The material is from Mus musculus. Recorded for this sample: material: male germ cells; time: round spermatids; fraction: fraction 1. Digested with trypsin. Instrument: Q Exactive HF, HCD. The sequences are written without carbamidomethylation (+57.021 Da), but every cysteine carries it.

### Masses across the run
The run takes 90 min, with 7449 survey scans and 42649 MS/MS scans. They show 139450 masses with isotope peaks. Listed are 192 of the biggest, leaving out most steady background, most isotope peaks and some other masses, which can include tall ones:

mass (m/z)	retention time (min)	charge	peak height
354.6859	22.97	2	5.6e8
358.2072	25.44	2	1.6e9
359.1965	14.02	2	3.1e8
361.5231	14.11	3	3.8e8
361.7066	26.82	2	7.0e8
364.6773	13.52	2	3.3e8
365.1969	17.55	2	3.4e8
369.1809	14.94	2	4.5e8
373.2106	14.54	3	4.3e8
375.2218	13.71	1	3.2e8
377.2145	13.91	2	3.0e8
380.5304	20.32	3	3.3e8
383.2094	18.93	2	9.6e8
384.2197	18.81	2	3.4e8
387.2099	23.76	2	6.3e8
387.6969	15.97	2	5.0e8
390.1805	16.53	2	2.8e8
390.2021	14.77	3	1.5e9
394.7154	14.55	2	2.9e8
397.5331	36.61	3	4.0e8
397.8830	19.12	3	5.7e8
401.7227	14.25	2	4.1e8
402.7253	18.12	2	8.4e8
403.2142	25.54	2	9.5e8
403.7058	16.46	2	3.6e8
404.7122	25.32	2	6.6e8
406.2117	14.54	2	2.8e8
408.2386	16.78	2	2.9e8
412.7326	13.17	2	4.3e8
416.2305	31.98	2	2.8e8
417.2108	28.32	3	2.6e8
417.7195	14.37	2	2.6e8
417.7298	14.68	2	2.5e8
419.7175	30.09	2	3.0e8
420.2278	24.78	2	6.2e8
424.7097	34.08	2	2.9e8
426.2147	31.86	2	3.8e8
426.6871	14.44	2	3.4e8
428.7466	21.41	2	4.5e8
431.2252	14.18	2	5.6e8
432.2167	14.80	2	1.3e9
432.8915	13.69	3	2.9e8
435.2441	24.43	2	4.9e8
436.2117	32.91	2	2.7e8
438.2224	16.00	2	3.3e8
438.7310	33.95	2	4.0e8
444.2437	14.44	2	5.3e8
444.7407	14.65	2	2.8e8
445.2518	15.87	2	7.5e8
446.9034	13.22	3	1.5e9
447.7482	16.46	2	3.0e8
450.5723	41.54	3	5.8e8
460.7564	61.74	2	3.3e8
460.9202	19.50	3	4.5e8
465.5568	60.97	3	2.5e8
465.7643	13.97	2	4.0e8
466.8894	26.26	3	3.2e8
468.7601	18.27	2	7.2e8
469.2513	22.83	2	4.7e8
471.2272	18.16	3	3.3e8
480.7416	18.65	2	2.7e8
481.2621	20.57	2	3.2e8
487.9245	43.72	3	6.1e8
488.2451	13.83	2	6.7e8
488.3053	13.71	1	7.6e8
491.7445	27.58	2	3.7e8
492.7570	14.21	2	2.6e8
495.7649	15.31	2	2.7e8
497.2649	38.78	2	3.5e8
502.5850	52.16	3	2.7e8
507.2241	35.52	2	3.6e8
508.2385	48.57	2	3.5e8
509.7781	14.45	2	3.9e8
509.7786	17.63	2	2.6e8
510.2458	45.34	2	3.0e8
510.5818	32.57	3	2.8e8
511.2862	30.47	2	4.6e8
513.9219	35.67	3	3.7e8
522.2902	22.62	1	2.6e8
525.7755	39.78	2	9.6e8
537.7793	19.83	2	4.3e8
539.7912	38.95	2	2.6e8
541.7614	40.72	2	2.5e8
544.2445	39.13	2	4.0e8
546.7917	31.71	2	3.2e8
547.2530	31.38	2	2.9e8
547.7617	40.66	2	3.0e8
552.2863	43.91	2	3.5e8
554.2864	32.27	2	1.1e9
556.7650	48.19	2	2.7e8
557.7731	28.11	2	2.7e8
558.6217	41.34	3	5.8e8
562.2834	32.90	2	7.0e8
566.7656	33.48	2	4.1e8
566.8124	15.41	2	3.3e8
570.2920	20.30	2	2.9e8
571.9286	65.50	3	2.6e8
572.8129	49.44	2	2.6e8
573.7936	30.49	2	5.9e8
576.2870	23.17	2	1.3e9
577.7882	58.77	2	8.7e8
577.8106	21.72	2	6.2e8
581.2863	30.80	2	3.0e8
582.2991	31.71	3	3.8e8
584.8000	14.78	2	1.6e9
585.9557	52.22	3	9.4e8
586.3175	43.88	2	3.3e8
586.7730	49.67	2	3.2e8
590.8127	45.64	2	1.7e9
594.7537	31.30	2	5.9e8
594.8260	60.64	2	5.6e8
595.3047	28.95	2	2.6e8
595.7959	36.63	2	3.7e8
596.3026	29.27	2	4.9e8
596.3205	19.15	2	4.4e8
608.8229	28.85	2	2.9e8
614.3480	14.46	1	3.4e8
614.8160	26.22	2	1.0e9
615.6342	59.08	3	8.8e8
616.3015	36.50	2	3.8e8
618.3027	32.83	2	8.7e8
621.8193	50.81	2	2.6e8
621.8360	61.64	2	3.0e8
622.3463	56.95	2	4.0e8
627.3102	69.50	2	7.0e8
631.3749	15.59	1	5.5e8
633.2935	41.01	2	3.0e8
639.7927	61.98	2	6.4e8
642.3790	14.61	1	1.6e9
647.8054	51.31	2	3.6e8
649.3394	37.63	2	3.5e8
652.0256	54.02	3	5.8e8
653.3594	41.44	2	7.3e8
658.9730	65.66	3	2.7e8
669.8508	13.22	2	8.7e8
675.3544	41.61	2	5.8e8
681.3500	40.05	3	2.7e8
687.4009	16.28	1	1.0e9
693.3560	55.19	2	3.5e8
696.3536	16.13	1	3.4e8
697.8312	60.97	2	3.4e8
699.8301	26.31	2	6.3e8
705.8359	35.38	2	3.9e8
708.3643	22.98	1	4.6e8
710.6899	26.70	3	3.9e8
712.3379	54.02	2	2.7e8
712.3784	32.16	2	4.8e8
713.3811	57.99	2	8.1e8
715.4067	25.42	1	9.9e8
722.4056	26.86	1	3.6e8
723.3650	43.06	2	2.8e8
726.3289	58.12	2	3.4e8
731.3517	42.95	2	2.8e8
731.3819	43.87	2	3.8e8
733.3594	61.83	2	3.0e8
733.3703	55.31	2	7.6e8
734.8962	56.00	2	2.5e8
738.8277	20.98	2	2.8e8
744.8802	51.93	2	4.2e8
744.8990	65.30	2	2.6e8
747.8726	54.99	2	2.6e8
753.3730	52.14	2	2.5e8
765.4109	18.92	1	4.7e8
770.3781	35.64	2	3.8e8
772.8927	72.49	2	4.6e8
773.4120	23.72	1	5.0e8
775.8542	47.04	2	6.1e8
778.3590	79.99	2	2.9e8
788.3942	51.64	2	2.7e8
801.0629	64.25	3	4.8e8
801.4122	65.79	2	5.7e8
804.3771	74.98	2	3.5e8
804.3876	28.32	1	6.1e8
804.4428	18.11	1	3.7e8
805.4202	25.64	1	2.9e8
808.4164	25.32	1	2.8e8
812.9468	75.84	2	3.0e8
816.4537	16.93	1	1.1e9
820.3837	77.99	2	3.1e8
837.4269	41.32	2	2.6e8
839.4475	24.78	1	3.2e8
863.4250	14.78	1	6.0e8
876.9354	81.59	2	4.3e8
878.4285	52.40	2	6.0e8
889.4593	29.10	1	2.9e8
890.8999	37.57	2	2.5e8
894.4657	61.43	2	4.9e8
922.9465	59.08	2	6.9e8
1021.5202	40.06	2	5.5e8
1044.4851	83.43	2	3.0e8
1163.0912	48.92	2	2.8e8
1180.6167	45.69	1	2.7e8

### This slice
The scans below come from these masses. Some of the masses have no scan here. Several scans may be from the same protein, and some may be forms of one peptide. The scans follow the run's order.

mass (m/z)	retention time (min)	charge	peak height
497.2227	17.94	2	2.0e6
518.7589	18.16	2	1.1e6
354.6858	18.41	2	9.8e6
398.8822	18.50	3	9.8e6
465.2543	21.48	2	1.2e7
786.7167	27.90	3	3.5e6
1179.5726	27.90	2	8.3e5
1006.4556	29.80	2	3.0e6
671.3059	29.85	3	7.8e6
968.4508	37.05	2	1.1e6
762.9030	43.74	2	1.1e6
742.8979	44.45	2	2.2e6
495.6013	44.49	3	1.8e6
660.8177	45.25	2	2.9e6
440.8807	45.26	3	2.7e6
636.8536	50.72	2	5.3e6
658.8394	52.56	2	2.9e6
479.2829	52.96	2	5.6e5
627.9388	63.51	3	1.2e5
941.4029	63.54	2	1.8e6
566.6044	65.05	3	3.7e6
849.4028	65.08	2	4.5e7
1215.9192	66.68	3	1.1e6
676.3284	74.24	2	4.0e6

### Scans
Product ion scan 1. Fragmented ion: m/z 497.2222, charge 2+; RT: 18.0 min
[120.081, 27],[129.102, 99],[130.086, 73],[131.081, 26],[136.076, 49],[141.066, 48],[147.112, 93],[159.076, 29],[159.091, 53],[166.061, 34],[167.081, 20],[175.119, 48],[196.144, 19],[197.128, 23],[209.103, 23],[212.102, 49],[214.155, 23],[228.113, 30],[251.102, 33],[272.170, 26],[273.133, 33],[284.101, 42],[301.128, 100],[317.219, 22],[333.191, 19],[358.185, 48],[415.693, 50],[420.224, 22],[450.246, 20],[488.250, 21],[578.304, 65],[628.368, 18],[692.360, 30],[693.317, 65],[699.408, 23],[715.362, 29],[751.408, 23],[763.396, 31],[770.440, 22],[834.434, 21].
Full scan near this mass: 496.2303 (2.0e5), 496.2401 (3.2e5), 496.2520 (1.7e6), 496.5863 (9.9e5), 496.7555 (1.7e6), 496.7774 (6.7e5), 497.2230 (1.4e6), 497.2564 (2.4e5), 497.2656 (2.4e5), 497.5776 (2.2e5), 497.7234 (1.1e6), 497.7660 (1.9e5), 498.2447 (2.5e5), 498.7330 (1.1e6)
What it could be:
1. YHASDSWK [99%]
Protein: Spermatogenesis-associated protein 1 (Spata1, Q9D5R4)
Peak identities:
| m/z | ion |
|---|---|
| 147.112 | y1 |
| 333.191 | y2 |
| 420.224 | y3 |
| 693.317 | y6 |
| 415.693 | y7 2+ |
| 301.128 | b2 |
| 129.102 | y1-H2O |
| 130.086 | y1-NH3 |
| 273.133 | a2 |
| 136.076 | immonium Y |
| 159.091 | immonium W |

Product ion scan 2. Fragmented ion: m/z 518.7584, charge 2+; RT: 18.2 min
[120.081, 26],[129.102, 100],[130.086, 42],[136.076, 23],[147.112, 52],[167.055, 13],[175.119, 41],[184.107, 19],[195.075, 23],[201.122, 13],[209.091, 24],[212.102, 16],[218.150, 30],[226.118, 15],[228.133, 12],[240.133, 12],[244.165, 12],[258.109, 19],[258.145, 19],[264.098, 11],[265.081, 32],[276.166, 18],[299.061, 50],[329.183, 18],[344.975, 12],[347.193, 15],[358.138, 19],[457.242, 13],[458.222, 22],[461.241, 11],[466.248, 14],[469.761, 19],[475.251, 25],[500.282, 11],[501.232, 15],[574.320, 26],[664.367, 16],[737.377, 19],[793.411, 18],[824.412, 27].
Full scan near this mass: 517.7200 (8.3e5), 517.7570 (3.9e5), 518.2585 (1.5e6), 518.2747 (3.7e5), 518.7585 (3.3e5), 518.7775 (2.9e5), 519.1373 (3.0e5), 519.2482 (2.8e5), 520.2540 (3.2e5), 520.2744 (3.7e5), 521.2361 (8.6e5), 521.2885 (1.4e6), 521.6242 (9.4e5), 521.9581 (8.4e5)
What it could be:
1. NPSYVQEAK at M+1 [99%]
Protein: Glycerophosphocholine phosphodiesterase GPCPD1 (Gpcpd1, Q8C0L9)
Peak identities:
| m/z | ion |
|---|---|
| 147.112 | y1 |
| 218.150 | y2 |
| 347.193 | y3 |
| 475.251 | y4 |
| 574.320 | y5 |
| 737.377 | y6 |
| 824.412 | y7 |
| 461.241 | y8 2+ |
| 212.102 | b2 |
| 129.102 | y1-H2O |
| 130.086 | y1-NH3 |
| 201.122 | y2-NH3 |
| 329.183 | y3-H2O |
| 457.242 | y4-H2O |
| 458.222 | y4-NH3 |
| 195.075 | b2-NH3 |
| 184.107 | a2 |
| 228.133 | int(VQ) |
| 258.109 | int(QE) |
| 136.076 | immonium Y |

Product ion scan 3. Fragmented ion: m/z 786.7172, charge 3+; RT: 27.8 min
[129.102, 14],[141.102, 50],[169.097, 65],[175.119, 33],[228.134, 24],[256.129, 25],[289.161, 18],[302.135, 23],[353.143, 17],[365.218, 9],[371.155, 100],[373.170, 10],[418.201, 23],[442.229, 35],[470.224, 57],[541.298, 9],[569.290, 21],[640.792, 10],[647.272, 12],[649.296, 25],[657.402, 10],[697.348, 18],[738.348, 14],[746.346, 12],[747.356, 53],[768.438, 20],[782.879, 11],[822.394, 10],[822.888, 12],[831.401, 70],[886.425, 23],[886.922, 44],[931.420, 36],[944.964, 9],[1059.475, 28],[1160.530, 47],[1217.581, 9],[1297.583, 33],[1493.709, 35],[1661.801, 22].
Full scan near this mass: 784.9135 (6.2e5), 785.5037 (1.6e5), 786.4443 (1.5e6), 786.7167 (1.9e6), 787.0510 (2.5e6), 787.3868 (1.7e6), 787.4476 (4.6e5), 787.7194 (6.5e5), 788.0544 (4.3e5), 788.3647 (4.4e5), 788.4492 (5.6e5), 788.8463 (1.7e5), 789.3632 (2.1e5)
What it could be:
1. PASDVVQPAPVHTQGQVNDENR [99%]
Protein: Protein LSM14 homolog B (Lsm14b, Q8CGC4)
Peak identities:
| m/z | ion |
|---|---|
| 175.119 | y1 |
| 289.161 | y2 |
| 418.201 | y3 |
| 647.272 | y5 |
| 746.346 | y6 |
| 931.420 | y8 |
| 1059.475 | y9 |
| 1160.530 | y10 |
| 1297.583 | y11 |
| 649.296 | y11 2+ |
| 1493.709 | y13 |
| 747.356 | y13 2+ |
| 782.879 | y14 2+ |
| 1661.801 | y15 |
| 831.401 | y15 2+ |
| 944.964 | y17 2+ |
| 169.097 | b2 |
| 256.129 | b3 |
| 371.155 | b4 |
| 470.224 | b5 |
| 569.290 | b6 |
| 697.348 | b7 |
| 738.348 | y13-H2O 2+ |
| 822.394 | y15-H2O 2+ |
| 822.888 | y15-NH3 2+ |
| 886.425 | y16-H2O 2+ |
| 886.922 | y16-NH3 2+ |
| 353.143 | b4-H2O |
| 141.102 | a2 |
| 228.134 | a3 |
| 442.229 | a5 |
| 541.298 | a6 |
| 302.135 | int(SDV) |
| 365.218 | int(PAPV) |
| 373.170 | int(ASDV) |

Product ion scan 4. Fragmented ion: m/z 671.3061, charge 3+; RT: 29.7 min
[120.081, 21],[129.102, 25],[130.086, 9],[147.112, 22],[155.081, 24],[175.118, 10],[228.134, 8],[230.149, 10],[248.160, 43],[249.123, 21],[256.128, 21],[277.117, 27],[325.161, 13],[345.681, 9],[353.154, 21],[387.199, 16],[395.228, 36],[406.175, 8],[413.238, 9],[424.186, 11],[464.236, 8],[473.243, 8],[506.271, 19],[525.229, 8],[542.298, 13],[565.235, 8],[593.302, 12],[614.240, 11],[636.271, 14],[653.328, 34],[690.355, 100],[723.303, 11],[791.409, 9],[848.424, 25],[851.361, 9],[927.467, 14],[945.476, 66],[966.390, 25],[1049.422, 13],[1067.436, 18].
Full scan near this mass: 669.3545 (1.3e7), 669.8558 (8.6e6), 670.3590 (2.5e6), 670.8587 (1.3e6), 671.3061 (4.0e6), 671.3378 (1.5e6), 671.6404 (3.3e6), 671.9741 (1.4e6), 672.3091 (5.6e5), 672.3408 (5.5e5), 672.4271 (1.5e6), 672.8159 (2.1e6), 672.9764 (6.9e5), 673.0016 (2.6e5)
What it could be:
1. ASGHPDASQDTPGTPSPSFR [99%]
Protein: Mage-g2 (Nscme3l, Q99PB1)
Peak identities:
| m/z | ion |
|---|---|
| 175.118 | y1 |
| 506.271 | y4 |
| 593.302 | y5 |
| 690.355 | y6 |
| 345.681 | y6 2+ |
| 791.409 | y7 |
| 848.424 | y8 |
| 945.476 | y9 |
| 473.243 | y9 2+ |
| 353.154 | b4 |
| 565.235 | b6 |
| 636.271 | b7 |
| 723.303 | b8 |
| 851.361 | b9 |
| 966.390 | b10 |
| 1067.436 | b11 |
| 387.199 | y7-H2O 2+ |
| 927.467 | y9-H2O |
| 464.236 | y9-H2O 2+ |
| 1049.422 | b11-H2O |
| 325.161 | a4 |
| 155.081 | int(PG) |
| 256.128 | int(TPG) |
| 614.240 | int(PDASQD) |
| 120.081 | immonium F |

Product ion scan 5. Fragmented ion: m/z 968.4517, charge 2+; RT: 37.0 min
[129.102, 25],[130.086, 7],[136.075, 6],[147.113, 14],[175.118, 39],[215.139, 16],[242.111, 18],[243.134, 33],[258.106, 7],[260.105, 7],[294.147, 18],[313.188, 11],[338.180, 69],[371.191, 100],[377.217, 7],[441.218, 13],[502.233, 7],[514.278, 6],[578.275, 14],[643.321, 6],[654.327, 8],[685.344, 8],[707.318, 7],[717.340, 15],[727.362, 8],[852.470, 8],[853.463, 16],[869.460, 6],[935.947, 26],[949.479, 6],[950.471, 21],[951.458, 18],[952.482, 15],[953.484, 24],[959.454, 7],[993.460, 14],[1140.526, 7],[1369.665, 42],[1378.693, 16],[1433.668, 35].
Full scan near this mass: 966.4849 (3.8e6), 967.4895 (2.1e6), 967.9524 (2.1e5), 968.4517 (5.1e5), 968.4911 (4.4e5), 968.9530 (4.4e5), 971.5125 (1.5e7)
What it could be:
1. LEQMPSKEDAVEHFM(+15.99)K at M+1 [99%]
Protein: Poly [ADP-ribose] polymerase (Parp1, Q921K2)
Peak identities:
| m/z | ion |
|---|---|
| 147.113 | y1 |
| 294.147 | y2 |
| 441.218 | y3 |
| 578.275 | y4 |
| 707.318 | y5 |
| 1433.668 | y12 |
| 717.340 | y12 2+ |
| 243.134 | b2 |
| 371.191 | b3 |
| 502.233 | b4 |
| 129.102 | y1-H2O |
| 130.086 | y1-NH3 |
| 377.217 | y3-CH4SO |
| 514.278 | y4-CH4SO |
| 643.321 | y5-CH4SO |
| 1369.665 | y12-CH4SO |
| 685.344 | y12-CH4SO 2+ |
| 215.139 | a2 |
| 935.947 | prec-CH4SO 2+ |
| 313.188 | int(PSK) |

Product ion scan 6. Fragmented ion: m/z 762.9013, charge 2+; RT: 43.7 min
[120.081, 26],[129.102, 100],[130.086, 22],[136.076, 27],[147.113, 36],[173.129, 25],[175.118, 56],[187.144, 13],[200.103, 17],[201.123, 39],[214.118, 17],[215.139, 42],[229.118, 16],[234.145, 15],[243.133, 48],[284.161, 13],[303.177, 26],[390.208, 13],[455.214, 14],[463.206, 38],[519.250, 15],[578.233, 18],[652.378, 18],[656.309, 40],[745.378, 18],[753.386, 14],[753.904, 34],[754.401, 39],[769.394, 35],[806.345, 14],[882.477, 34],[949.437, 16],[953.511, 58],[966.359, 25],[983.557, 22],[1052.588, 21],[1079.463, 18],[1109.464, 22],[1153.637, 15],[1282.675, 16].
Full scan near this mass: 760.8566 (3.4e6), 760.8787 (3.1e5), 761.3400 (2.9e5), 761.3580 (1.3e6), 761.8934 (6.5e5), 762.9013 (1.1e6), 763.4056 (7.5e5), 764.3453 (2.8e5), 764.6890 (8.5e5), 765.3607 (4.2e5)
What it could be:
1. LEETVALLHESQR [99%]
Protein: Leucine-rich repeat-containing protein 36 (Lrrc36, Q3V0M2)
Peak identities:
| m/z | ion |
|---|---|
| 175.118 | y1 |
| 303.177 | y2 |
| 390.208 | y3 |
| 519.250 | y4 |
| 656.309 | y5 |
| 769.394 | y6 |
| 882.477 | y7 |
| 953.511 | y8 |
| 1052.588 | y9 |
| 1153.637 | y10 |
| 1282.675 | y11 |
| 243.133 | b2 |
| 455.214 | b4-H2O |
| 215.139 | a2 |
| 753.904 | prec-H2O 2+ |
| 173.129 | int(TV-CO) |
| 201.123 | int(TV) |
| 754.401 | prec-H2O 2+ M+1 |

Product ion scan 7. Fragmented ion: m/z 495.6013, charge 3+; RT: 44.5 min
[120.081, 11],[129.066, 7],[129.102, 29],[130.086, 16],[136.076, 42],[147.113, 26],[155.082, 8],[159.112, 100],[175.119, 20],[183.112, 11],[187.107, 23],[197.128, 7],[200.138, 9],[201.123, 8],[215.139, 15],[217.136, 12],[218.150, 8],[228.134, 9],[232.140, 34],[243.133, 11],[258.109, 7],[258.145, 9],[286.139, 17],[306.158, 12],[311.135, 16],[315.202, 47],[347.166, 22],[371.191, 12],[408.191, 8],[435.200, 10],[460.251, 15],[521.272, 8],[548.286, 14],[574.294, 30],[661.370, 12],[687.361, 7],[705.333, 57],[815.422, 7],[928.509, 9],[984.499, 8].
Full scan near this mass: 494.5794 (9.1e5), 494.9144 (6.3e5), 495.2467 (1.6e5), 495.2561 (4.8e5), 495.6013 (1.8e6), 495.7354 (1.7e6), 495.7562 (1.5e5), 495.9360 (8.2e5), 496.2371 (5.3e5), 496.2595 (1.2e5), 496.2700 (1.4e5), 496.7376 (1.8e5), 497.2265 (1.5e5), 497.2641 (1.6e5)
What it could be:
1. SVLEQLQEKDPAK [99%]
Protein: Bromodomain-containing protein 1 (Brd1, G5E8P1)
Peak identities:
| m/z | ion |
|---|---|
| 147.113 | y1 |
| 218.150 | y2 |
| 315.202 | y3 |
| 687.361 | y6 |
| 815.422 | y7 |
| 928.509 | y8 |
| 187.107 | b2 |
| 129.102 | y1-H2O |
| 130.086 | y1-NH3 |
| 200.138 | y2-H2O |
| 201.123 | y2-NH3 |
| 159.112 | a2 |
| 371.191 | int(LEQ) |

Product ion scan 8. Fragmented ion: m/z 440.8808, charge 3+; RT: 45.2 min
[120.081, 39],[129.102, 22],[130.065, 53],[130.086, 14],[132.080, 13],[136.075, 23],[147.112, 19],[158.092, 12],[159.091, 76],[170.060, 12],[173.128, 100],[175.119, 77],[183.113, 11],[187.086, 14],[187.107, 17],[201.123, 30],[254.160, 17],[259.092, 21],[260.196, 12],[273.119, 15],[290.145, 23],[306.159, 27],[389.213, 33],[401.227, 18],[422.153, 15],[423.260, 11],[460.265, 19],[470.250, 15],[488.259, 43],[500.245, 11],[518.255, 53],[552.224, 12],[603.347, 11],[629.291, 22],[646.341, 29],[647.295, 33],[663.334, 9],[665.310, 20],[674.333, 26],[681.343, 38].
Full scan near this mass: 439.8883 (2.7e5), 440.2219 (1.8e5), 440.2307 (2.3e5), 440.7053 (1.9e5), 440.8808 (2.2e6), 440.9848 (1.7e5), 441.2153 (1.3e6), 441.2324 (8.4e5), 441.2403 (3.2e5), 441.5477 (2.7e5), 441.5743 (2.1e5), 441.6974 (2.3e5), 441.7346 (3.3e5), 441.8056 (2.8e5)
What it could be:
1. RPFSWEEVDR [99%]
Protein: Bromodomain-containing protein 1 (Brd1, G5E8P1)
Peak identities:
| m/z | ion |
|---|---|
| 175.119 | y1 |
| 290.145 | y2 |
| 389.213 | y3 |
| 518.255 | y4 |
| 647.295 | y5 |
| 254.160 | b2 |
| 401.227 | b3 |
| 488.259 | b4 |
| 674.333 | b5 |
| 158.092 | y1-NH3 |
| 273.119 | y2-NH3 |
| 500.245 | y4-H2O |
| 629.291 | y5-H2O |
| 470.250 | b4-H2O |
| 460.265 | a4 |
| 646.341 | a5 |
| 259.092 | int(EE) |
| 120.081 | immonium F |
| 159.091 | immonium W |

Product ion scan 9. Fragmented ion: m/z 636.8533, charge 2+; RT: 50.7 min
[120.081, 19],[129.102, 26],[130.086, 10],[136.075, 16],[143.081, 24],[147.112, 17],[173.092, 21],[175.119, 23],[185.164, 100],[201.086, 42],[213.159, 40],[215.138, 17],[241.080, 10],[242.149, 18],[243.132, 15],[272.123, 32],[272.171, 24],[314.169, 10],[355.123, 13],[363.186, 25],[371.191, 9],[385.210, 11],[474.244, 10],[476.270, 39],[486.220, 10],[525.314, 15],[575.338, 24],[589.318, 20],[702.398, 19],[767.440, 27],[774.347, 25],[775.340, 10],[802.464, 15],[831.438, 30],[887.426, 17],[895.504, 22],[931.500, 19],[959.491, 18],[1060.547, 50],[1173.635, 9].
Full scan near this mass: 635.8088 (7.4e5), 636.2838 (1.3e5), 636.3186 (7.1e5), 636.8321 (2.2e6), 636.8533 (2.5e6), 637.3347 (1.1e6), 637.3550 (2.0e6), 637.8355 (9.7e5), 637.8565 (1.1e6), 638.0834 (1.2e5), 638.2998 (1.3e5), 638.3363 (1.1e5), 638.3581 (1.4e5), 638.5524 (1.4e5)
What it could be:
1. VLEENLVLSEK [99%]
Protein: Leucine-rich repeat-containing protein 36 (Lrrc36, Q3V0M2)
Peak identities:
| m/z | ion |
|---|---|
| 147.112 | y1 |
| 363.186 | y3 |
| 476.270 | y4 |
| 575.338 | y5 |
| 802.464 | y7 |
| 931.500 | y8 |
| 1060.547 | y9 |
| 1173.635 | y10 |
| 213.159 | b2 |
| 129.102 | y1-H2O |
| 130.086 | y1-NH3 |
| 185.164 | a2 |
| 486.220 | int(LEEN) |

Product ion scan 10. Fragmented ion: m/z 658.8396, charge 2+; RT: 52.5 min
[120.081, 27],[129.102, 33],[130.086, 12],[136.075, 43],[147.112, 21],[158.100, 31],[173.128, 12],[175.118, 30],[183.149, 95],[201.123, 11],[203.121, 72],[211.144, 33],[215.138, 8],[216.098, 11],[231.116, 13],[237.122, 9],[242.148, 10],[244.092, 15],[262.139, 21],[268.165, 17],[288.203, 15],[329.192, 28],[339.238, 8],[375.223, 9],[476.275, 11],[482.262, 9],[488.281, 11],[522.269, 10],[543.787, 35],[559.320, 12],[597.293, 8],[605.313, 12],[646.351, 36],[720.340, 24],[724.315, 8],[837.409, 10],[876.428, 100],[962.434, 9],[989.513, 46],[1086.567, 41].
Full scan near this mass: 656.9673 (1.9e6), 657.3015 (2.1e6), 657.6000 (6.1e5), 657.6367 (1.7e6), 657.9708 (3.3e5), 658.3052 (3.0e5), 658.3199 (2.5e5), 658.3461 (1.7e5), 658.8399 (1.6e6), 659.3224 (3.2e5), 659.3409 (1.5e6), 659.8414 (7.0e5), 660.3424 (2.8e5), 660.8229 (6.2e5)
What it could be:
1. MVPLGVDETIDK [99%]
Protein: Bromodomain-containing protein 1 (Brd1, G5E8P1)
Peak identities:
| m/z | ion |
|---|---|
| 147.112 | y1 |
| 262.139 | y2 |
| 375.223 | y3 |
| 476.275 | y4 |
| 605.313 | y5 |
| 720.340 | y6 |
| 876.428 | y8 |
| 989.513 | y9 |
| 1086.567 | y10 |
| 543.787 | y10 2+ |
| 231.116 | b2 |
| 129.102 | y1-H2O |
| 130.086 | y1-NH3 |
| 203.121 | a2 |
| 183.149 | int(PL-CO) |
| 211.144 | int(PL) |
| 215.138 | int(TI) |
| 268.165 | int(PLG) |
| 482.262 | int(PLGVD) |

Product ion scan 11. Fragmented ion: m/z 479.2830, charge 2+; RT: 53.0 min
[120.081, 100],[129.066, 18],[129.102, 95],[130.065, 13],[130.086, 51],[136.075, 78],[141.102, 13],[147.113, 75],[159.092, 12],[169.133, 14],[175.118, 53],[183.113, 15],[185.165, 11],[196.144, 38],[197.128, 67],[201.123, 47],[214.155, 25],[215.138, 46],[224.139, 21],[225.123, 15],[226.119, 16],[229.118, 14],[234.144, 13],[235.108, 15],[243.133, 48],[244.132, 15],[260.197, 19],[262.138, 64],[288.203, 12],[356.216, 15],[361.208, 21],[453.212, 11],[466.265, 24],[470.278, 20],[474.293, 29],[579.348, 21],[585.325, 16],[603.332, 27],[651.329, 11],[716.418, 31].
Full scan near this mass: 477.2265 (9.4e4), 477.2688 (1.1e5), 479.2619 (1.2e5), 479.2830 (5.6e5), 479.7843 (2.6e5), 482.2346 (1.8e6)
What it could be:
1. QLLELVDK [99%]
Protein: Leucine-rich repeat-containing protein 36 (Lrrc36, Q3V0M2)
Peak identities:
| m/z | ion |
|---|---|
| 147.113 | y1 |
| 262.138 | y2 |
| 361.208 | y3 |
| 474.293 | y4 |
| 603.332 | y5 |
| 716.418 | y6 |
| 129.102 | y1-H2O |
| 130.086 | y1-NH3 |
| 244.132 | y2-H2O |
| 585.325 | y5-H2O |
| 224.139 | b2-H2O |
| 225.123 | b2-NH3 |
| 466.265 | b4-H2O |
| 579.348 | b5-H2O |
| 214.155 | a2 |
| 470.278 | prec-H2O 2+ |
| 356.216 | int(LLE) |

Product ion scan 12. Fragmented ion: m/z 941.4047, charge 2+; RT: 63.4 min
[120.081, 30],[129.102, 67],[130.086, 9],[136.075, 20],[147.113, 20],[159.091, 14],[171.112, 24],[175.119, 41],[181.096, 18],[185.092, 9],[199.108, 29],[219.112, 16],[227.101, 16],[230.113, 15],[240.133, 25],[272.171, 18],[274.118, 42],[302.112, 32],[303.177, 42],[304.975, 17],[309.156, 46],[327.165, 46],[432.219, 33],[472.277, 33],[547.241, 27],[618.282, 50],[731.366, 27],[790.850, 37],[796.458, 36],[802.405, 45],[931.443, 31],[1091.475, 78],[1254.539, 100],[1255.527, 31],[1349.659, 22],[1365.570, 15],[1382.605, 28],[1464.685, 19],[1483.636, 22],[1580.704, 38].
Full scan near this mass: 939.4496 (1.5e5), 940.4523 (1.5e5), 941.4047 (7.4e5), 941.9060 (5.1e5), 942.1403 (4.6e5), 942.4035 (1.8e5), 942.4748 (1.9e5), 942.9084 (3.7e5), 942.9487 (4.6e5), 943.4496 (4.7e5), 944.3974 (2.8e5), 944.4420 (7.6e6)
What it could be:
1. DWPTQYCEALADEQR [99%]
Protein: Mage-g2 (Nscme3l, Q99PB1)
Peak identities:
| m/z | ion |
|---|---|
| 175.119 | y1 |
| 303.177 | y2 |
| 432.219 | y3 |
| 547.241 | y4 |
| 618.282 | y5 |
| 731.366 | y6 |
| 802.405 | y7 |
| 931.443 | y8 |
| 1091.475 | y9 |
| 1254.539 | y10 |
| 1382.605 | y11 |
| 1483.636 | y12 |
| 1580.704 | y13 |
| 790.850 | y13 2+ |
| 302.112 | b2 |
| 1365.570 | y11-NH3 |
| 274.118 | a2 |
| 171.112 | int(PT-CO) |
| 181.096 | int(PT-H2O) |
| 199.108 | int(PT) |
| 230.113 | int(TQ) |
| 309.156 | int(PTQ-H2O) |
| 327.165 | int(PTQ) |
| 136.075 | immonium Y |
| 159.091 | immonium W |

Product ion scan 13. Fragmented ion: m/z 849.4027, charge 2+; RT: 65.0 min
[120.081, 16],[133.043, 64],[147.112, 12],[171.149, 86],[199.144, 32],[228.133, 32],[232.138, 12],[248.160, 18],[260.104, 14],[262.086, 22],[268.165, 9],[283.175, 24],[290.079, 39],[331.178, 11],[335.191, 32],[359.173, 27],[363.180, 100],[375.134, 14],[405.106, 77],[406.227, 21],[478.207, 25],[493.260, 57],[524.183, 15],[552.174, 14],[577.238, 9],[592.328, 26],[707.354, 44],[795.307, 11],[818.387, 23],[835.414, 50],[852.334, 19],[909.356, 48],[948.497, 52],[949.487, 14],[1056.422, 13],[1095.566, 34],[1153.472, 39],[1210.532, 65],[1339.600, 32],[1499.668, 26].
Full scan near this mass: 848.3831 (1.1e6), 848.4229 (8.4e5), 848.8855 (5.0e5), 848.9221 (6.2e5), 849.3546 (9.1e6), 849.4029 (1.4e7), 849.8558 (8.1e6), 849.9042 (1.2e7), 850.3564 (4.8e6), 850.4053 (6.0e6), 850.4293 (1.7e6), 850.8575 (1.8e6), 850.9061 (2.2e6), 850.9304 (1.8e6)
What it could be:
1. VVCEDFLQDVSASTK [99%]
Protein: Poly [ADP-ribose] polymerase (Parp1, Q921K2)
Peak identities:
| m/z | ion |
|---|---|
| 147.112 | y1 |
| 248.160 | y2 |
| 335.191 | y3 |
| 406.227 | y4 |
| 493.260 | y5 |
| 592.328 | y6 |
| 707.354 | y7 |
| 835.414 | y8 |
| 948.497 | y9 |
| 1095.566 | y10 |
| 1499.668 | y13 |
| 199.144 | b2 |
| 359.173 | b3 |
| 818.387 | y8-NH3 |
| 171.149 | a2 |
| 331.178 | a3 |
| 260.104 | int(VC) |
| 262.086 | int(CE-CO) |
| 290.079 | int(CE) |
| 405.106 | int(CED) |
| 552.174 | int(CEDF) |
| 120.081 | immonium F |
| 133.043 | immonium C(cam) |

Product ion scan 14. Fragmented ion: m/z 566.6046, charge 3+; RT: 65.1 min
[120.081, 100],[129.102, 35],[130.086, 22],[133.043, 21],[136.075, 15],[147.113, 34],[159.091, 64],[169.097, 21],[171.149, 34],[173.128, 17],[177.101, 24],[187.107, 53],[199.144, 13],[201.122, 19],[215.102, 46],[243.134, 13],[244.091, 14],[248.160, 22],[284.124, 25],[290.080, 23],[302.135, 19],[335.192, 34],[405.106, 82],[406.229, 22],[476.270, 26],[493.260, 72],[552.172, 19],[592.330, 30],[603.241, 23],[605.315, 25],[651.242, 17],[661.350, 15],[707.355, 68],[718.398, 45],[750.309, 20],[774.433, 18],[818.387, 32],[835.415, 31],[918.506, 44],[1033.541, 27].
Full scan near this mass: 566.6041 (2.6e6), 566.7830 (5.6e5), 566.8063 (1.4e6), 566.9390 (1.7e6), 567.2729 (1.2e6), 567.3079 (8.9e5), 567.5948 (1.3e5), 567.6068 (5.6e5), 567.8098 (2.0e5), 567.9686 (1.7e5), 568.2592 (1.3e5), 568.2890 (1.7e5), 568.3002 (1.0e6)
The same neutral mass as scan 13, at another charge and at about the same time. The peaks in common include that scan's y1, y2, y3, y4, y5, y6, y7 and y8.
What it could be:
1. VVCEDFLQDVSASTK [99%]
Protein: Poly [ADP-ribose] polymerase (Parp1, Q921K2)
Peak identities:
| m/z | ion |
|---|---|
| 147.113 | y1 |
| 248.160 | y2 |
| 335.192 | y3 |
| 406.229 | y4 |
| 493.260 | y5 |
| 592.330 | y6 |
| 707.355 | y7 |
| 835.415 | y8 |
| 199.144 | b2 |
| 603.241 | b5 |
| 750.309 | b6 |
| 129.102 | y1-H2O |
| 130.086 | y1-NH3 |
| 818.387 | y8-NH3 |
| 171.149 | a2 |
| 169.097 | int(VS-H2O) |
| 187.107 | int(VS) |
| 215.102 | int(DV) |
| 244.091 | int(QD) |
| 284.124 | int(DVS-H2O) |
| 290.080 | int(CE) |
| 302.135 | int(DVS) |
| 405.106 | int(CED) |
| 552.172 | int(CEDF) |
| 120.081 | immonium F |
| 133.043 | immonium C(cam) |

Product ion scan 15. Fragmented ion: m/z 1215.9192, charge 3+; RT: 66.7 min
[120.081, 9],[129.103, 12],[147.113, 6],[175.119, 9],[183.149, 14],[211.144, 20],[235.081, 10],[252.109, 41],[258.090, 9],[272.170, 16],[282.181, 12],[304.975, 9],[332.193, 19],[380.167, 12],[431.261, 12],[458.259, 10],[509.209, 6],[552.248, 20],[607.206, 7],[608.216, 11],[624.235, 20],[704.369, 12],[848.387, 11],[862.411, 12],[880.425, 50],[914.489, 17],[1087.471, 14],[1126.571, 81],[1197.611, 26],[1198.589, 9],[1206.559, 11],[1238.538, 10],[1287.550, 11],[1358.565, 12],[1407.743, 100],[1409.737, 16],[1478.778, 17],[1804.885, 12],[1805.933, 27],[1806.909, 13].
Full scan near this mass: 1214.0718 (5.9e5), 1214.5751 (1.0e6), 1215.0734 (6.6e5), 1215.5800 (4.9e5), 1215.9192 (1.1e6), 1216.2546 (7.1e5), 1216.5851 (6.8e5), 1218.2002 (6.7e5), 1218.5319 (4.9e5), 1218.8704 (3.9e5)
What it could be:
1. LSQQHSQAPPTGAGTGGFEDEAAPLAPDTAEEVLPR at M+1 [60%]
Protein: Bromodomain-containing protein 1 (Brd1, G5E8P1), if the peptide is right
Peak identities:
| m/z | ion |
|---|---|
| 175.119 | y1 |
| 272.170 | y2 |
| 914.489 | y8 |
| 1126.571 | y10 |
| 1197.611 | y11 |
| 1407.743 | y13 |
| 704.369 | y13 2+ |
| 1478.778 | y14 |
| 880.425 | b8 |
| 862.411 | b8-H2O |
| 183.149 | int(PL-CO) |
| 211.144 | int(PL) |
| 282.181 | int(APL) |
| 120.081 | immonium F |

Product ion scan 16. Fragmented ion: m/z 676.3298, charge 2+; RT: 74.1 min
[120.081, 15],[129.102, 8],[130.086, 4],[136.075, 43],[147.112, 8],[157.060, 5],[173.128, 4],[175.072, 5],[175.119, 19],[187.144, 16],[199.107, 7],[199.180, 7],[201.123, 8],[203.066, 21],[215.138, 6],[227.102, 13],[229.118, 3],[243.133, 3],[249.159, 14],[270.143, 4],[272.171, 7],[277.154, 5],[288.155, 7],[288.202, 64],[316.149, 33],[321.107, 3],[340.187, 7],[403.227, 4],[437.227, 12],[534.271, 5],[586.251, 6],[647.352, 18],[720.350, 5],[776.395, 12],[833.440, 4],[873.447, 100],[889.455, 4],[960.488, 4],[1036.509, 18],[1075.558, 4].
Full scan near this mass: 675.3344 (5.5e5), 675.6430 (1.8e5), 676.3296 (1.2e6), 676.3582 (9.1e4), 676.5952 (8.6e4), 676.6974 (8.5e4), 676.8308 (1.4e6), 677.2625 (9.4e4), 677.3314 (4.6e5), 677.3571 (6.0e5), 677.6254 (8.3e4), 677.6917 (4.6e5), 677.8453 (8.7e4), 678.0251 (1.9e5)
What it could be:
1. SDIYPELMDLR [99%]
Protein: Glycerophosphocholine phosphodiesterase GPCPD1 (Gpcpd1, Q8C0L9)
Peak identities:
| m/z | ion |
|---|---|
| 175.119 | y1 |
| 288.202 | y2 |
| 403.227 | y3 |
| 534.271 | y4 |
| 647.352 | y5 |
| 776.395 | y6 |
| 873.447 | y7 |
| 437.227 | y7 2+ |
| 1036.509 | y8 |
| 203.066 | b2 |
| 316.149 | b3 |
| 175.072 | a2 |
| 288.155 | a3 |
| 199.107 | int(PE-CO) |
| 201.123 | int(DI-CO) |
| 215.138 | int(EL-CO) |
| 227.102 | int(PE) |
| 229.118 | int(DI) |
| 243.133 | int(EL) |
| 249.159 | int(IY-CO) |
| 277.154 | int(IY) |
| 340.187 | int(PEL) |
| 586.251 | int(PELMD) |
| 136.075 | immonium Y |

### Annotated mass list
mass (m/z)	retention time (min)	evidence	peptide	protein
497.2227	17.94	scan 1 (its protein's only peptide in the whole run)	YHASDSWK	Spata1 (rests on one peptide)
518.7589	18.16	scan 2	NPSYVQEAK at M+1	Gpcpd1
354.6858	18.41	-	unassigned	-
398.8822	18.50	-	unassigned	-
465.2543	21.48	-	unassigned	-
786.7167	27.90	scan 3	PASDVVQPAPVHTQGQVNDENR	Lsm14b
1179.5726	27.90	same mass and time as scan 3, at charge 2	PASDVVQPAPVHTQGQVNDENR	Lsm14b
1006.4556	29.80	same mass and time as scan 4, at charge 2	ASGHPDASQDTPGTPSPSFR	Nscme3l
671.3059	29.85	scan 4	ASGHPDASQDTPGTPSPSFR	Nscme3l
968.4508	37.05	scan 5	LEQMPSKEDAVEHFM(+15.99)K at M+1	Parp1
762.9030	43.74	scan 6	LEETVALLHESQR	Lrrc36
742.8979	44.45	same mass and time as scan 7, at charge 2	SVLEQLQEKDPAK	Brd1
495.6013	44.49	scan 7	SVLEQLQEKDPAK	Brd1
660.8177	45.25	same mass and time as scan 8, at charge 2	RPFSWEEVDR	Brd1
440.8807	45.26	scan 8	RPFSWEEVDR	Brd1
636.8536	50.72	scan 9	VLEENLVLSEK	Lrrc36
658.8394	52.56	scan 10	MVPLGVDETIDK	Brd1
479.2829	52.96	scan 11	QLLELVDK	Lrrc36
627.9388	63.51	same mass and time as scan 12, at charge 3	DWPTQYCEALADEQR	Nscme3l
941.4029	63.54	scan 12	DWPTQYCEALADEQR	Nscme3l
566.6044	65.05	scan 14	VVCEDFLQDVSASTK	Parp1
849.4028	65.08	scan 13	VVCEDFLQDVSASTK	Parp1
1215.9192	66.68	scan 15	LSQQHSQAPPTGAGTGGFEDEAAPLAPDTAEEVLPR at M+1 (uncertain)	Brd1, if the peptide is right
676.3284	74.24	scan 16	SDIYPELMDLR	Gpcpd1

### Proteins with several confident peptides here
- Scans 2 and 16: 2 peptides of Glycerophosphocholine phosphodiesterase GPCPD1 (Gpcpd1, Q8C0L9). These scans cover residues 532-542 and 571-579 of its 675 residues.
- Scans 4 and 12: 2 peptides of Mage-g2 (Nscme3l, Q99PB1). These scans cover residues 40-59 and 267-281 of its 294 residues.
- Scans 5, 13 and 14: 2 peptides of Poly [ADP-ribose] polymerase (Parp1, Q921K2). These scans cover residues 454-468 and 601-616 of its 1014 residues.
- Scans 6, 9 and 11: 3 peptides of Leucine-rich repeat-containing protein 36 (Lrrc36, Q3V0M2). These scans cover residues 529-536, 611-621 and 669-681 of its 755 residues.
- Scans 7, 8 and 10: 3 peptides of Bromodomain-containing protein 1 (Brd1, G5E8P1). These scans cover residues 573-585, 693-702 and 1006-1017 of its 1058 residues. Scan 15 may belong here too.